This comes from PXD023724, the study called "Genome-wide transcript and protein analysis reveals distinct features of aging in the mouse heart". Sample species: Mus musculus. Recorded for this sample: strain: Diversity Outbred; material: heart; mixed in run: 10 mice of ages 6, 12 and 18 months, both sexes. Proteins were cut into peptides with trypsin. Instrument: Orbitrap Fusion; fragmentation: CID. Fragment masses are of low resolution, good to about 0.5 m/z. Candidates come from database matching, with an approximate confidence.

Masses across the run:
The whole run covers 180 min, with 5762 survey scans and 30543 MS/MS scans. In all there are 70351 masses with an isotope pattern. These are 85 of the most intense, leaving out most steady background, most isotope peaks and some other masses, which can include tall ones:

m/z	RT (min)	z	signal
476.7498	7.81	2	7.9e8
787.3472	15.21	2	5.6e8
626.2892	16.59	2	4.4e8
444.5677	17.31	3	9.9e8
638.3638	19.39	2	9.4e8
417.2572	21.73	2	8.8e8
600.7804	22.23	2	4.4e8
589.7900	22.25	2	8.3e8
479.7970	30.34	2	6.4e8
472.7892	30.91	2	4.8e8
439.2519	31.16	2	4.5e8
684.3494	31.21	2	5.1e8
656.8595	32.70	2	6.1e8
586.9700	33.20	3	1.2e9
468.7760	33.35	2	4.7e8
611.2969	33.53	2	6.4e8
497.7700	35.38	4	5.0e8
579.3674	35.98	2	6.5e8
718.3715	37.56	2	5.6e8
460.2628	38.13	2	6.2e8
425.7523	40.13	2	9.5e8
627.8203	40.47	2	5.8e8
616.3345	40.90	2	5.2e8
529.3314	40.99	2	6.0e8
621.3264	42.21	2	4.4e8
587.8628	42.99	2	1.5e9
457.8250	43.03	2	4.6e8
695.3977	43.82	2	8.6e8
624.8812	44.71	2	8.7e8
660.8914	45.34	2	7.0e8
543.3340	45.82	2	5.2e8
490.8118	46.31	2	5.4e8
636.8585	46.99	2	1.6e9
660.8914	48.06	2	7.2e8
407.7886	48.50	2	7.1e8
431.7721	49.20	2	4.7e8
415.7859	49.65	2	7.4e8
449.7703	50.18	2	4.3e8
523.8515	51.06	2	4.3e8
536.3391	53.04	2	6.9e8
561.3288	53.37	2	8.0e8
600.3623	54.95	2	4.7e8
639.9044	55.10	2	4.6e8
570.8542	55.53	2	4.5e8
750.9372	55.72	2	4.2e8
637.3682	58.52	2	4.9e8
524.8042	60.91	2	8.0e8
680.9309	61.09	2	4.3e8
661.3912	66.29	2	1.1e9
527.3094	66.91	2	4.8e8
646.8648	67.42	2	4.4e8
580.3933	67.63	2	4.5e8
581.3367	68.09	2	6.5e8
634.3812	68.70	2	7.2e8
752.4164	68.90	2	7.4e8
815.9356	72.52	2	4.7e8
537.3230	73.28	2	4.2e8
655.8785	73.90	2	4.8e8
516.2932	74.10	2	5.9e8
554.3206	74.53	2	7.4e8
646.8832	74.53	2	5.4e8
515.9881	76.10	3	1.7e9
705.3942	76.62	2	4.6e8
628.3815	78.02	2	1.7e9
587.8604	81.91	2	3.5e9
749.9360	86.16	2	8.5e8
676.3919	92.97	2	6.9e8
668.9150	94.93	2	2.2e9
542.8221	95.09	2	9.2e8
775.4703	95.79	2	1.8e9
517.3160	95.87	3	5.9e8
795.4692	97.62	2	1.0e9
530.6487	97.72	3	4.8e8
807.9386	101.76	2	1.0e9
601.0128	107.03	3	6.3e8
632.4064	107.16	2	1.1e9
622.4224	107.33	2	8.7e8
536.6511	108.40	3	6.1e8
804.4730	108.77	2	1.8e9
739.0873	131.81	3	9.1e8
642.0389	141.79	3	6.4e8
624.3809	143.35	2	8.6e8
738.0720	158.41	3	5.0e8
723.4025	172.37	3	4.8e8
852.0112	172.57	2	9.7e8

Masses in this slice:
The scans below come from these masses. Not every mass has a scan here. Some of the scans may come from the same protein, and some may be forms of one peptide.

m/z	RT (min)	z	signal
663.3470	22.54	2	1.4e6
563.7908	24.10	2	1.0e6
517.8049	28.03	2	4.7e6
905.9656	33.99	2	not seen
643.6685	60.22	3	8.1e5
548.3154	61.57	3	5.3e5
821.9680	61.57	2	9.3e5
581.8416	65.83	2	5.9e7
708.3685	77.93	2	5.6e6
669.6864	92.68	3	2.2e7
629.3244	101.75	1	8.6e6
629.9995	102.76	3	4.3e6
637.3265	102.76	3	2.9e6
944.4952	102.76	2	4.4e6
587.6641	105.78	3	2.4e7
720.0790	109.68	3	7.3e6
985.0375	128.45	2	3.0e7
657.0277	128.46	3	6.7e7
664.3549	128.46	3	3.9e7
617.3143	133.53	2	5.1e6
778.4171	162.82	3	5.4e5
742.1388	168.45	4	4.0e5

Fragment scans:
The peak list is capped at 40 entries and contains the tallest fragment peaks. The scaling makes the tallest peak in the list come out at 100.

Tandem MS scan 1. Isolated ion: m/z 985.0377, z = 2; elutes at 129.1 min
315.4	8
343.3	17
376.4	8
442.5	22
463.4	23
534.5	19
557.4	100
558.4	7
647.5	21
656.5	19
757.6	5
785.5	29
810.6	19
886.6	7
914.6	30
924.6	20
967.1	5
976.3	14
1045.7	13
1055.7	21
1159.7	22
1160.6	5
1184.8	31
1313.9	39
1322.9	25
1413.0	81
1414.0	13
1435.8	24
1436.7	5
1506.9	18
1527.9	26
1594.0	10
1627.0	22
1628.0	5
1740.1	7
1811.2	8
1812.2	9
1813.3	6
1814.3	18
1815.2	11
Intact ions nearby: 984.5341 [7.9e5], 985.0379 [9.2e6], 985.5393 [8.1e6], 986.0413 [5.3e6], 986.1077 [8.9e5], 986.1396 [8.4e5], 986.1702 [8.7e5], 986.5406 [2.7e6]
Peaks accounted for: y1 at 376.4, y2 at 463.4, y3 at 534.5, y4 at 647.5, y5 at 810.6, y6 at 924.6, y7 at 1055.7, y8 at 1184.8, y9 at 1313.9, y10 at 1413.0, y11 at 1527.9, y12 at 1627.0, b1 at 343.3, b2 at 442.5, b3 at 557.4, b4 at 656.5, b5 at 785.5, b6 at 914.6, b7 at 1045.7, b8 at 1159.7, b9 at 1322.9, b10 at 1435.8, b11 at 1506.9, b12 at 1594.0, a1 at 315.4, a5 at 757.6, a6 at 886.6, prec-H2O²⁺ at 976.3, b3 M+1 at 558.4, b8 M+1 at 1160.6, y10 M+1 at 1414.0, b10 M+1 at 1436.7, y12 M+1 at 1628.0
Peptide matches:
  (+229.16)-LVDVEEMNYLASK(+229.16) (confidence 0.99)

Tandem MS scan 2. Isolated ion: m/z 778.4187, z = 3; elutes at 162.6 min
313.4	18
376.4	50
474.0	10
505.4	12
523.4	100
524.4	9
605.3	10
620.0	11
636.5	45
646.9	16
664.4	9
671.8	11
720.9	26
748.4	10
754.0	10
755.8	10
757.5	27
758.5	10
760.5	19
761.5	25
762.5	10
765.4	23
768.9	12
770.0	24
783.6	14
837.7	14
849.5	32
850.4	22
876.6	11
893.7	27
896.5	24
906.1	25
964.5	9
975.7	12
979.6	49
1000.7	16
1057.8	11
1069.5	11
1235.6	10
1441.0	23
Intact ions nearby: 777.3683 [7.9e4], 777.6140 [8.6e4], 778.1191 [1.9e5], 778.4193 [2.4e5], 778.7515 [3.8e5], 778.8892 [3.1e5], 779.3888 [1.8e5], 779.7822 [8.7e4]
Peaks accounted for: y1 at 376.4, y2 at 523.4, y5 at 893.7, b5 at 783.6, b6 at 896.5, b11²⁺ at 664.4, b12 at 1441.0, b12²⁺ at 720.9, b15²⁺ at 906.1, b16²⁺ at 979.6, y2-H2O at 505.4, y5-NH3 at 876.6, b10-H2O²⁺ at 620.0, y3 or b4 at 636.5, y4 or b5-H2O at 765.4, y13²⁺ or b14²⁺ at 849.5, y2 M+1 at 524.4
Peptide matches:
  (+229.16)-MSSTFIGN(+0.98)STAIQELFK(+229.16) (confidence 0.80)

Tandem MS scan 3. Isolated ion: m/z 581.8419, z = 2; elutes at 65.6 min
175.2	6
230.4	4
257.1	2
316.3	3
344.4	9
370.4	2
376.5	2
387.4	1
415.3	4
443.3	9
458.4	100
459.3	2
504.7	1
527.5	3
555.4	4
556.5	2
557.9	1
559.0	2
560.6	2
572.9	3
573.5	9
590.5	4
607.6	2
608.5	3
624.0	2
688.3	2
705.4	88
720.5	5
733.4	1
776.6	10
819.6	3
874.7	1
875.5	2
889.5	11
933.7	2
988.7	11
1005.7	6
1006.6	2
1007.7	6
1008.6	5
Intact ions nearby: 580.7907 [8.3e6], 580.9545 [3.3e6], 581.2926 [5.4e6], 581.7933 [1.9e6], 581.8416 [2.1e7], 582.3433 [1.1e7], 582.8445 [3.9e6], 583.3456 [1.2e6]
Peaks accounted for: y1 at 175.2, y4 at 458.4, y6 at 720.5, y7 at 819.6, b1 at 344.4, b2 at 443.3, b3 at 590.5, b4 at 705.4, b5 at 776.6, b6 at 889.5, b7 at 988.7, y5-H2O at 555.4, b4-NH3 at 688.3, a1 at 316.3, a2 at 415.3, prec-H2O²⁺ at 572.9, y4 M+1 at 459.3
Peptide matches:
  (+229.16)-NVFN(+0.98)ALVR (confidence 0.99)

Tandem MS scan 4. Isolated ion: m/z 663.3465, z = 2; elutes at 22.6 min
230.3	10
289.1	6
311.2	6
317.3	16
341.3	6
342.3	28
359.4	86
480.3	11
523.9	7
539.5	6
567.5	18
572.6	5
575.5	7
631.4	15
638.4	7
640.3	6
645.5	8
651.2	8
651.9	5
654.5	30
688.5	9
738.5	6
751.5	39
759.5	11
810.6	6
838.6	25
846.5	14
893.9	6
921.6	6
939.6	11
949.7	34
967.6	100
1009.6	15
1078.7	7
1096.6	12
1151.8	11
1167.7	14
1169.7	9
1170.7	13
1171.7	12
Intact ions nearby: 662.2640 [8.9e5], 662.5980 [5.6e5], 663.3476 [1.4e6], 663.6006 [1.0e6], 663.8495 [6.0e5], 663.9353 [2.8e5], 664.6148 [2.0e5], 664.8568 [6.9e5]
Peaks accounted for: y3 at 359.4, y5 at 575.5, y6 at 688.5, y7 at 759.5, y8 at 846.5, y9 at 1009.6, b1 at 317.3, b2 at 480.3, b3 at 567.5, b4 at 638.4, b5 at 751.5, b6 at 838.6, b7 at 967.6, b9 at 1151.8, y3-H2O at 341.3, y3-NH3 at 342.3, b7-H2O at 949.7, a3 at 539.5, a6 at 810.6, a7 at 939.6, prec-H2O²⁺ at 654.5
Peptide matches:
  (+229.16)-SYSALSEPSR (confidence 0.99)

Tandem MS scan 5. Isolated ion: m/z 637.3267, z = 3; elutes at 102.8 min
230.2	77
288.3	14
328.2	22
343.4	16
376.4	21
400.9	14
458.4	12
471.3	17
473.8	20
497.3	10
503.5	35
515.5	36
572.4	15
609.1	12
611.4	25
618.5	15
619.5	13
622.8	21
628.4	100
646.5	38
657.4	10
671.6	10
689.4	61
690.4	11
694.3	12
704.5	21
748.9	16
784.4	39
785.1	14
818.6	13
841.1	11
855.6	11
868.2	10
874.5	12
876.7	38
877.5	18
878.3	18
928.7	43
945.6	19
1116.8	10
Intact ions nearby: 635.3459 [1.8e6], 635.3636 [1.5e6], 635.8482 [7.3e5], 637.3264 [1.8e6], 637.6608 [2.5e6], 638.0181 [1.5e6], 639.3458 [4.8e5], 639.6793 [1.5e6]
Peaks accounted for: y5 at 503.5, y7 at 689.4, y14²⁺ at 748.9, y15²⁺ at 784.4, b1 at 343.4, b3 at 515.5, b4 at 646.5, b9²⁺ at 611.4, b11²⁺ at 704.5, b3-H2O at 497.3, b4-H2O at 628.4, a4 at 618.5, y7 M+1 at 690.4
Peptide matches:
  (+229.16)-LATMPPMVEGEGLASR and a sodium ion in place of a proton (+21.982 Da), position not fixed by the fragments (confidence 0.40)

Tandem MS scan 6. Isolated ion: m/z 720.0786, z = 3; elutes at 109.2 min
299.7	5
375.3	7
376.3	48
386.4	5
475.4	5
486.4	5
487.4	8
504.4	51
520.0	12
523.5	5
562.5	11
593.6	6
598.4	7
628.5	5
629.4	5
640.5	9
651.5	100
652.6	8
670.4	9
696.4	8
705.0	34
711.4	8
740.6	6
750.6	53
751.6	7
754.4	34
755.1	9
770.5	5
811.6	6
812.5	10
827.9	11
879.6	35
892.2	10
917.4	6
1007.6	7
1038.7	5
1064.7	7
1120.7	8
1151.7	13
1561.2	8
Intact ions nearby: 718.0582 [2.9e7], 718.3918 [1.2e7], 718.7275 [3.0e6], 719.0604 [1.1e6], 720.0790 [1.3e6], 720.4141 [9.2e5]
Peaks accounted for: y1 at 376.3, y2 at 504.4, y3 at 651.5, y4 at 750.6, y5 at 879.6, y6 at 1007.6, y7 at 1120.7, y11 at 1561.2, b1 at 386.4, b3 at 598.4, b3²⁺ at 299.7, b4 at 711.4, b5 at 812.5, b7 at 1038.7, b7²⁺ at 520.0, b8 at 1151.7, b9²⁺ at 640.5, b10²⁺ at 705.0, b11²⁺ at 754.4, b12²⁺ at 827.9, b13²⁺ at 892.2, y2-H2O at 486.4, y2-NH3 at 487.4, y3 M+1 at 652.6, y4 M+1 at 751.6
Peptide matches:
  (+229.16)-RPDITPELQEVFQK(+229.16) (confidence 0.99)

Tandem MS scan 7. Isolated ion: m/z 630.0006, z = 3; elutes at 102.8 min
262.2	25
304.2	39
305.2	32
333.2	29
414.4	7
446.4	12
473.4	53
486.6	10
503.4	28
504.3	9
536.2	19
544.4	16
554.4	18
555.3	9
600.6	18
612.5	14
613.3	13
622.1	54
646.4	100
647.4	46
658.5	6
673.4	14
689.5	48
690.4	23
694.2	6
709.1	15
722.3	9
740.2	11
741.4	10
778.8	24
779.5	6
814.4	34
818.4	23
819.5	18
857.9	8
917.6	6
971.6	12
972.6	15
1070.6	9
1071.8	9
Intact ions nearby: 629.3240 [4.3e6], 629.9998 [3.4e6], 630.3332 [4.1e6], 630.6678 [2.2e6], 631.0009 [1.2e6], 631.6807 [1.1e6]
Peaks accounted for: y2 at 262.2, y3 at 333.2, y4 at 446.4, y5 at 503.4, y7 at 689.5, y8 at 818.4, y9 at 917.6, y12²⁺ at 622.1, b2 at 414.4, b4 at 646.4, b7 at 971.6, b8 at 1070.6, b8²⁺ at 536.2, b9²⁺ at 600.6, b12²⁺ at 722.3, b13²⁺ at 778.8, b14²⁺ at 814.4, b15²⁺ at 857.9, y5 M+1 at 504.3, b4 M+1 at 647.4, y7 M+1 at 690.4
Peptide matches:
  (+229.16)-LATMPPMVEGEGLASR (confidence 0.99)

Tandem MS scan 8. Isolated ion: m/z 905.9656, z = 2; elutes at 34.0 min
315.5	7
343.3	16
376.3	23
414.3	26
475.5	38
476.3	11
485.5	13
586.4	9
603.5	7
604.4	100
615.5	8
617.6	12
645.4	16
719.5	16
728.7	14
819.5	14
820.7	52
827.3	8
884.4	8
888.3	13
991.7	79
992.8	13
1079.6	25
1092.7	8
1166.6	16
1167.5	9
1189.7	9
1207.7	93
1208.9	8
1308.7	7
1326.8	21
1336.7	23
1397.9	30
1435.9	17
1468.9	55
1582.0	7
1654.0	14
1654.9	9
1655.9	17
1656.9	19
Peaks accounted for: y1 at 376.3, y2 at 475.5, y3 at 604.4, y4 at 719.5, y5 at 820.7, y8 at 1079.6, y9 at 1166.6, y10 at 1326.8, y11 at 1397.9, y12 at 1468.9, b1 at 343.3, b2 at 414.3, b3 at 485.5, b4 at 645.4, b6 at 819.5, b8 at 991.7, b9 at 1092.7, b10 at 1207.7, b11 at 1336.7, b12 at 1435.9, y3-H2O at 586.4, b10-H2O at 1189.7, a1 at 315.5, a4 at 617.6, y2 M+1 at 476.3, y9 M+1 at 1167.5
Peptide matches:
  (+229.16)-LAAC(+57.02)SSGDTDEVK(+229.16) (confidence 0.99)

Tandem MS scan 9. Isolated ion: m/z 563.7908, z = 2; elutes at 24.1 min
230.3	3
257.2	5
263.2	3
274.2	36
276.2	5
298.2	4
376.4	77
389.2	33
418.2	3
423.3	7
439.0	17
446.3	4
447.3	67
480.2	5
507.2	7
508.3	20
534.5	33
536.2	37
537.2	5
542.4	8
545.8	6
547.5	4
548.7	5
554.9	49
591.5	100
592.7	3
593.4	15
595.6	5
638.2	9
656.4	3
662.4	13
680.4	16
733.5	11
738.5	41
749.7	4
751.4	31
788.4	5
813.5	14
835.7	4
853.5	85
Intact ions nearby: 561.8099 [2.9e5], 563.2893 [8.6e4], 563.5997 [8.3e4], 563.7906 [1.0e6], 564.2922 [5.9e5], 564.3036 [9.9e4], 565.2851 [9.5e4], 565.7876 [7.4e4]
Peaks accounted for: y1 at 376.4, y2 at 447.3, y3 at 534.5, y4 at 591.5, y5 at 738.5, y6 at 853.5, b2 at 274.2, b3 at 389.2, b4 at 536.2, b5 at 593.4, b6 at 680.4, b7 at 751.4, y6-H2O at 835.7, b2-NH3 at 257.2, b6-H2O at 662.4, b7-H2O at 733.5, a4 at 508.3, prec-H2O²⁺ at 554.9, b4 M+1 at 537.2, y4 M+1 at 592.7
Peptide matches:
  LC(+57.02)DFGSAK(+229.16) (confidence 0.99)

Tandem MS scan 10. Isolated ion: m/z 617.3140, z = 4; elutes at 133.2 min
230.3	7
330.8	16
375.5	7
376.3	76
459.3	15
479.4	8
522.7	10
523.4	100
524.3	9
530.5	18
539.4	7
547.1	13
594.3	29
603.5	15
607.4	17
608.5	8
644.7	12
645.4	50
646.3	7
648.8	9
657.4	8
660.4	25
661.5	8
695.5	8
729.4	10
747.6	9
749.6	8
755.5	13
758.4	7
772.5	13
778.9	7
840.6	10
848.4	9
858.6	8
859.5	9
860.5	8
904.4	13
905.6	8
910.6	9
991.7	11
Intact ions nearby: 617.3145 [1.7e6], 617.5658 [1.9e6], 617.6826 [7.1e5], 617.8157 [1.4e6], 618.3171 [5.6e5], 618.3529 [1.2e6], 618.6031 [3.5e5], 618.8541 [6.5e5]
Peaks accounted for: none
Peptide matches: no peptide assigned

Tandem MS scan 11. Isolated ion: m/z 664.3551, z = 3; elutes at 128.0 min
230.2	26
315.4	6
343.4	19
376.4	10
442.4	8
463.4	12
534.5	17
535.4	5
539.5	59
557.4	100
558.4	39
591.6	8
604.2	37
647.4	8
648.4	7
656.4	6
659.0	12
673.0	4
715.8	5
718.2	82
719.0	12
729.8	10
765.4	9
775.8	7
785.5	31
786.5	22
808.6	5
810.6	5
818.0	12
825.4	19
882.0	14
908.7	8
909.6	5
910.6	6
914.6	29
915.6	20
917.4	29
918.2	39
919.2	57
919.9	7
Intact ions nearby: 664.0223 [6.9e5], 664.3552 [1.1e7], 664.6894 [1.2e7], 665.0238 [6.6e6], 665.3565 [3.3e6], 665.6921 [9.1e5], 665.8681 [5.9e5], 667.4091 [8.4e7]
Compared with scan 1, this peptide measures about 21.98 Da heavier. Shared peaks include scan 1's b3, b4, b5, y1, y2, y3, y4 and y5.
Peaks accounted for: y1 at 376.4, y2 at 463.4, y3 at 534.5, y4 at 647.4, y5 at 810.6, y8²⁺ at 604.2, y10²⁺ at 718.2, b1 at 343.4, b2 at 442.4, b3 at 557.4, b4 at 656.4, b5 at 785.5, b8²⁺ at 591.6, b9²⁺ at 673.0, b10²⁺ at 729.8, b12²⁺ at 808.6, a1 at 315.4, y3 M+1 at 535.4, b3 M+1 at 558.4
Peptide matches:
  (+229.16)-LVDVEEMNYLASK(+229.16) + a sodium ion in place of a proton (+21.982 Da) (site open) (confidence 0.90)

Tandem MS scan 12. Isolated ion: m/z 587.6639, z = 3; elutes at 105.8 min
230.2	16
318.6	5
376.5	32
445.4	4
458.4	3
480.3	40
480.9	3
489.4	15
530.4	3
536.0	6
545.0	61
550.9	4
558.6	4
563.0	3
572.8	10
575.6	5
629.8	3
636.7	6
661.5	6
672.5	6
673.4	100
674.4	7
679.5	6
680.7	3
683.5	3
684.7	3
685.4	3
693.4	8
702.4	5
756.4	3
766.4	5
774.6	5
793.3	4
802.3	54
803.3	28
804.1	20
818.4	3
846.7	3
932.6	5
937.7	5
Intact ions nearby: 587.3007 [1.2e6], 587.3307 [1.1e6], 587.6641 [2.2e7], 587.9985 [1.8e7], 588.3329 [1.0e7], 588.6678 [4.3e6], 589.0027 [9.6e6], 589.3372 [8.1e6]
Peaks accounted for: none
Peptide matches: no reliable match

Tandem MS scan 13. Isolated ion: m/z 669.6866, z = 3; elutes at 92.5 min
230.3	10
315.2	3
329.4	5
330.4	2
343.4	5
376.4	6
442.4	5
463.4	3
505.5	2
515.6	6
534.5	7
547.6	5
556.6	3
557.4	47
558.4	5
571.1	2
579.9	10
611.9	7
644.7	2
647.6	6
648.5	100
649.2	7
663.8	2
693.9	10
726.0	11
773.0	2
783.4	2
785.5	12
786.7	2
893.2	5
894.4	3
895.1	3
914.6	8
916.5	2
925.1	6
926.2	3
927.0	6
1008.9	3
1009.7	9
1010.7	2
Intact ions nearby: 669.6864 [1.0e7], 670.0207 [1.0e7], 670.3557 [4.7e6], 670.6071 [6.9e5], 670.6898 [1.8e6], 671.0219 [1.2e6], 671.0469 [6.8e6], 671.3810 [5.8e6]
Peaks accounted for: none
Peptide matches: unknown

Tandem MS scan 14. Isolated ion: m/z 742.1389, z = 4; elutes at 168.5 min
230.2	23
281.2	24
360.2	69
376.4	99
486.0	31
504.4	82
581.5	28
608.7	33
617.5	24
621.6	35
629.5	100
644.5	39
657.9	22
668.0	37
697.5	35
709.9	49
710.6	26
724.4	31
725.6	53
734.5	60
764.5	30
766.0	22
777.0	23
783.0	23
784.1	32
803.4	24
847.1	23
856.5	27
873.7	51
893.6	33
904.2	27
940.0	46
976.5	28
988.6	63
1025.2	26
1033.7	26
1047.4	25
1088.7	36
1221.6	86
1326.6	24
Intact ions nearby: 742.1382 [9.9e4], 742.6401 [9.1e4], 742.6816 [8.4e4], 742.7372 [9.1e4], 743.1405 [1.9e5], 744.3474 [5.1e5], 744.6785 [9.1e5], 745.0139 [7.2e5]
Peaks accounted for: y1 at 376.4, y2 at 504.4, y3 at 617.5, y4 at 764.5, y9²⁺ at 697.5, y12²⁺ at 847.1, y14²⁺ at 940.0, y16²⁺ at 1047.4, b4 at 629.5, b7 at 988.6, b6-NH3 or y20³⁺ at 856.5
Peptide matches:
  (+229.16)-LGQTPFDVADEGLVEHLEM(+15.99)LQK(+229.16), carrying a sodium ion in place of a proton (+21.982 Da) at an undetermined site (confidence 0.90)

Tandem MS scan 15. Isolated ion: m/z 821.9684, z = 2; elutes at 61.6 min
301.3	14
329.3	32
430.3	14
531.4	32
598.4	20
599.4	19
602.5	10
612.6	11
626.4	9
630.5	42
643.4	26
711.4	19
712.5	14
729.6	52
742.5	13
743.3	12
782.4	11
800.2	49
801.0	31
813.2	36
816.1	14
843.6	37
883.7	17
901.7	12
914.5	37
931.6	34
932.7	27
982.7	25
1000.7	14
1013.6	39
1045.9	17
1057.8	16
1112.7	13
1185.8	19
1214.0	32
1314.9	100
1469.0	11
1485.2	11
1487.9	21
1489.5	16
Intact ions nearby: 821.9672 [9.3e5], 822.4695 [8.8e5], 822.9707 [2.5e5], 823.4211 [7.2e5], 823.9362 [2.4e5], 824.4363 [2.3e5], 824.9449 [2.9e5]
Peaks accounted for: y6 at 643.4, y7 at 742.5, y8 at 843.6, y9 at 914.5, y10 at 1013.6, y11 at 1112.7, y13 at 1314.9, b1 at 329.3, b2 at 430.3, b3 at 531.4, b4 at 630.5, b5 at 729.6, b7 at 901.7, b8 at 1000.7, b9 at 1057.8, b10 at 1185.8, b13 at 1469.0, y6-NH3 at 626.4, y12-H2O²⁺ at 598.4, b4-H2O at 612.6, b7-H2O at 883.7, b8-H2O at 982.7, a1 at 301.3, a4 at 602.5, prec-H2O²⁺ at 813.2
Peptide matches:
  (+229.16)-VTTVVATVGQGPER (confidence 0.99)

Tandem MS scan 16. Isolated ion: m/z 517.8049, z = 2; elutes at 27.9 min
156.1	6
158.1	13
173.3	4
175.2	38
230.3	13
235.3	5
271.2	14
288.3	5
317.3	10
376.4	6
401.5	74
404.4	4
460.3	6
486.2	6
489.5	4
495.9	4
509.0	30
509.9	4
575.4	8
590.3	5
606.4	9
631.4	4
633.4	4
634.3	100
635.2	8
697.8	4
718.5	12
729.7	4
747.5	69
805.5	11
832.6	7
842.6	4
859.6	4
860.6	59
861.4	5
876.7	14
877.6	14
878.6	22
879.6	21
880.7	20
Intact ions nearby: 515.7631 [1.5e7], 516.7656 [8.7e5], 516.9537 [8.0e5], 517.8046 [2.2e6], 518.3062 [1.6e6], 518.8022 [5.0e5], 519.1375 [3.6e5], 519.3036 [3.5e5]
Peaks accounted for: y1 at 175.2, y2 at 288.3, y3 at 401.5, y5 at 631.4, y6 at 718.5, b1 at 317.3, b2 at 404.4, b4 at 634.3, b5 at 747.5, b6 at 860.6, y1-NH3 at 158.1, b6-H2O at 842.6, a2 at 376.4, a4 at 606.4, a6 at 832.6, prec-H2O²⁺ at 509.0, b4 M+1 at 635.2, b6 M+1 at 861.4
Peptide matches:
  (+229.16)-SSTELLR (confidence 0.99)

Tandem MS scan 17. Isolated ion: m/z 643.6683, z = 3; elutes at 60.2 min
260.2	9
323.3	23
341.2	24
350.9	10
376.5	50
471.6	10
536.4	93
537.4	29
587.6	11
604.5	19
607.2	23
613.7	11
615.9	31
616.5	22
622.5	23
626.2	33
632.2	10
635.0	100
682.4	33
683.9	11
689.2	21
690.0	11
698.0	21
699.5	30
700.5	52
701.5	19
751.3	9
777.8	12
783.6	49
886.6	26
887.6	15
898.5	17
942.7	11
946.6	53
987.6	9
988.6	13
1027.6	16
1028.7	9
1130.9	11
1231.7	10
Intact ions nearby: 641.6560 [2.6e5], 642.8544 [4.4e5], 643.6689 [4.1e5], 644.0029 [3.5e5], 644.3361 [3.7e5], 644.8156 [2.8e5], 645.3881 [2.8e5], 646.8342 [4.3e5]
Peaks accounted for: y1 at 376.5, y2 at 536.4, y3 at 699.5, y5 at 942.7, b3 at 587.6, b4 at 700.5, b5 at 886.6, b6 at 987.6, y3-NH3 or b4-H2O at 682.4, y2 M+1 at 537.4, b4 M+1 at 701.5, b5 M+1 at 887.6
Peptide matches:
  (+229.16)-QTQLWTNEYC(+57.02)K(+229.16) (confidence 0.99)

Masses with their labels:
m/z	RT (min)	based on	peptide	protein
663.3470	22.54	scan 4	(+229.16)-SYSALSEPSR	Mecr
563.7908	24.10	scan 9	LC(+57.02)DFGSAK(+229.16)	Gsk3a (or a close relative)
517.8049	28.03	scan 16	(+229.16)-SSTELLR	Mecr
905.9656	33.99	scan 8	(+229.16)-LAAC(+57.02)SSGDTDEVK(+229.16)	Ppp1r12b
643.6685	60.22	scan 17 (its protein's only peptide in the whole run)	(+229.16)-QTQLWTNEYC(+57.02)K(+229.16)	Slc25a40 (rests on one peptide)
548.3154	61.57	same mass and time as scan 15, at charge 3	(+229.16)-VTTVVATVGQGPER	Gsk3a
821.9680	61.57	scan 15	(+229.16)-VTTVVATVGQGPER	Gsk3a
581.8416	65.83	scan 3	(+229.16)-NVFN(+0.98)ALVR	Slc25a11
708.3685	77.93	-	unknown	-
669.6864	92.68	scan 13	unknown	-
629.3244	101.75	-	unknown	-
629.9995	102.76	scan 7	(+229.16)-LATMPPMVEGEGLASR	Ank2
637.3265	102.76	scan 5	(+229.16)-LATMPPMVEGEGLASR + a sodium ion in place of a proton (+21.982 Da) (site open) (only a guess)	Ank2, if the peptide is right
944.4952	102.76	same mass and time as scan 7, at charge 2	(+229.16)-LATMPPMVEGEGLASR	Ank2
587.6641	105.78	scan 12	unknown	-
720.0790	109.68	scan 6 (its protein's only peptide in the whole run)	(+229.16)-RPDITPELQEVFQK(+229.16)	Orm1 (rests on one peptide)
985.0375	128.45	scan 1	(+229.16)-LVDVEEMNYLASK(+229.16)	Acsl1
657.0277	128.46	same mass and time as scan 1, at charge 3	(+229.16)-LVDVEEMNYLASK(+229.16)	Acsl1
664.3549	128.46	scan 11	(+229.16)-LVDVEEMNYLASK(+229.16) with a sodium ion in place of a proton (+21.982 Da); the site is not settled	Acsl1
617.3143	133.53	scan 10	unknown	-
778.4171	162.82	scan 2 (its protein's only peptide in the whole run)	(+229.16)-MSSTFIGN(+0.98)STAIQELFK(+229.16) (uncertain)	Tubb3, if the peptide is right (rests on one peptide)
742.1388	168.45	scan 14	(+229.16)-LGQTPFDVADEGLVEHLEM(+15.99)LQK(+229.16) with a sodium ion in place of a proton (+21.982 Da); the site is not settled	Ppp1r12b

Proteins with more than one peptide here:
- Scans 4 and 16: 2 peptides of Enoyl-[acyl-carrier-protein] reductase, mitochondrial (Mecr, Q9DCS3). These scans cover residues 33-42 and 268-274 of its 373 residues.
- Scans 8 and 14: 2 peptides of Protein phosphatase 1 regulatory subunit 12B (Ppp1r12b, Q8BG95). These scans cover residues 63-75 and 282-303 of its 976 residues.
- Scans 9 and 15: 2 peptides of Glycogen synthase kinase-3 alpha (Gsk3a, Q2NL51). These scans cover residues 100-113 and 261-268 of its 490 residues. 1 of the peptides could also come from a close relative.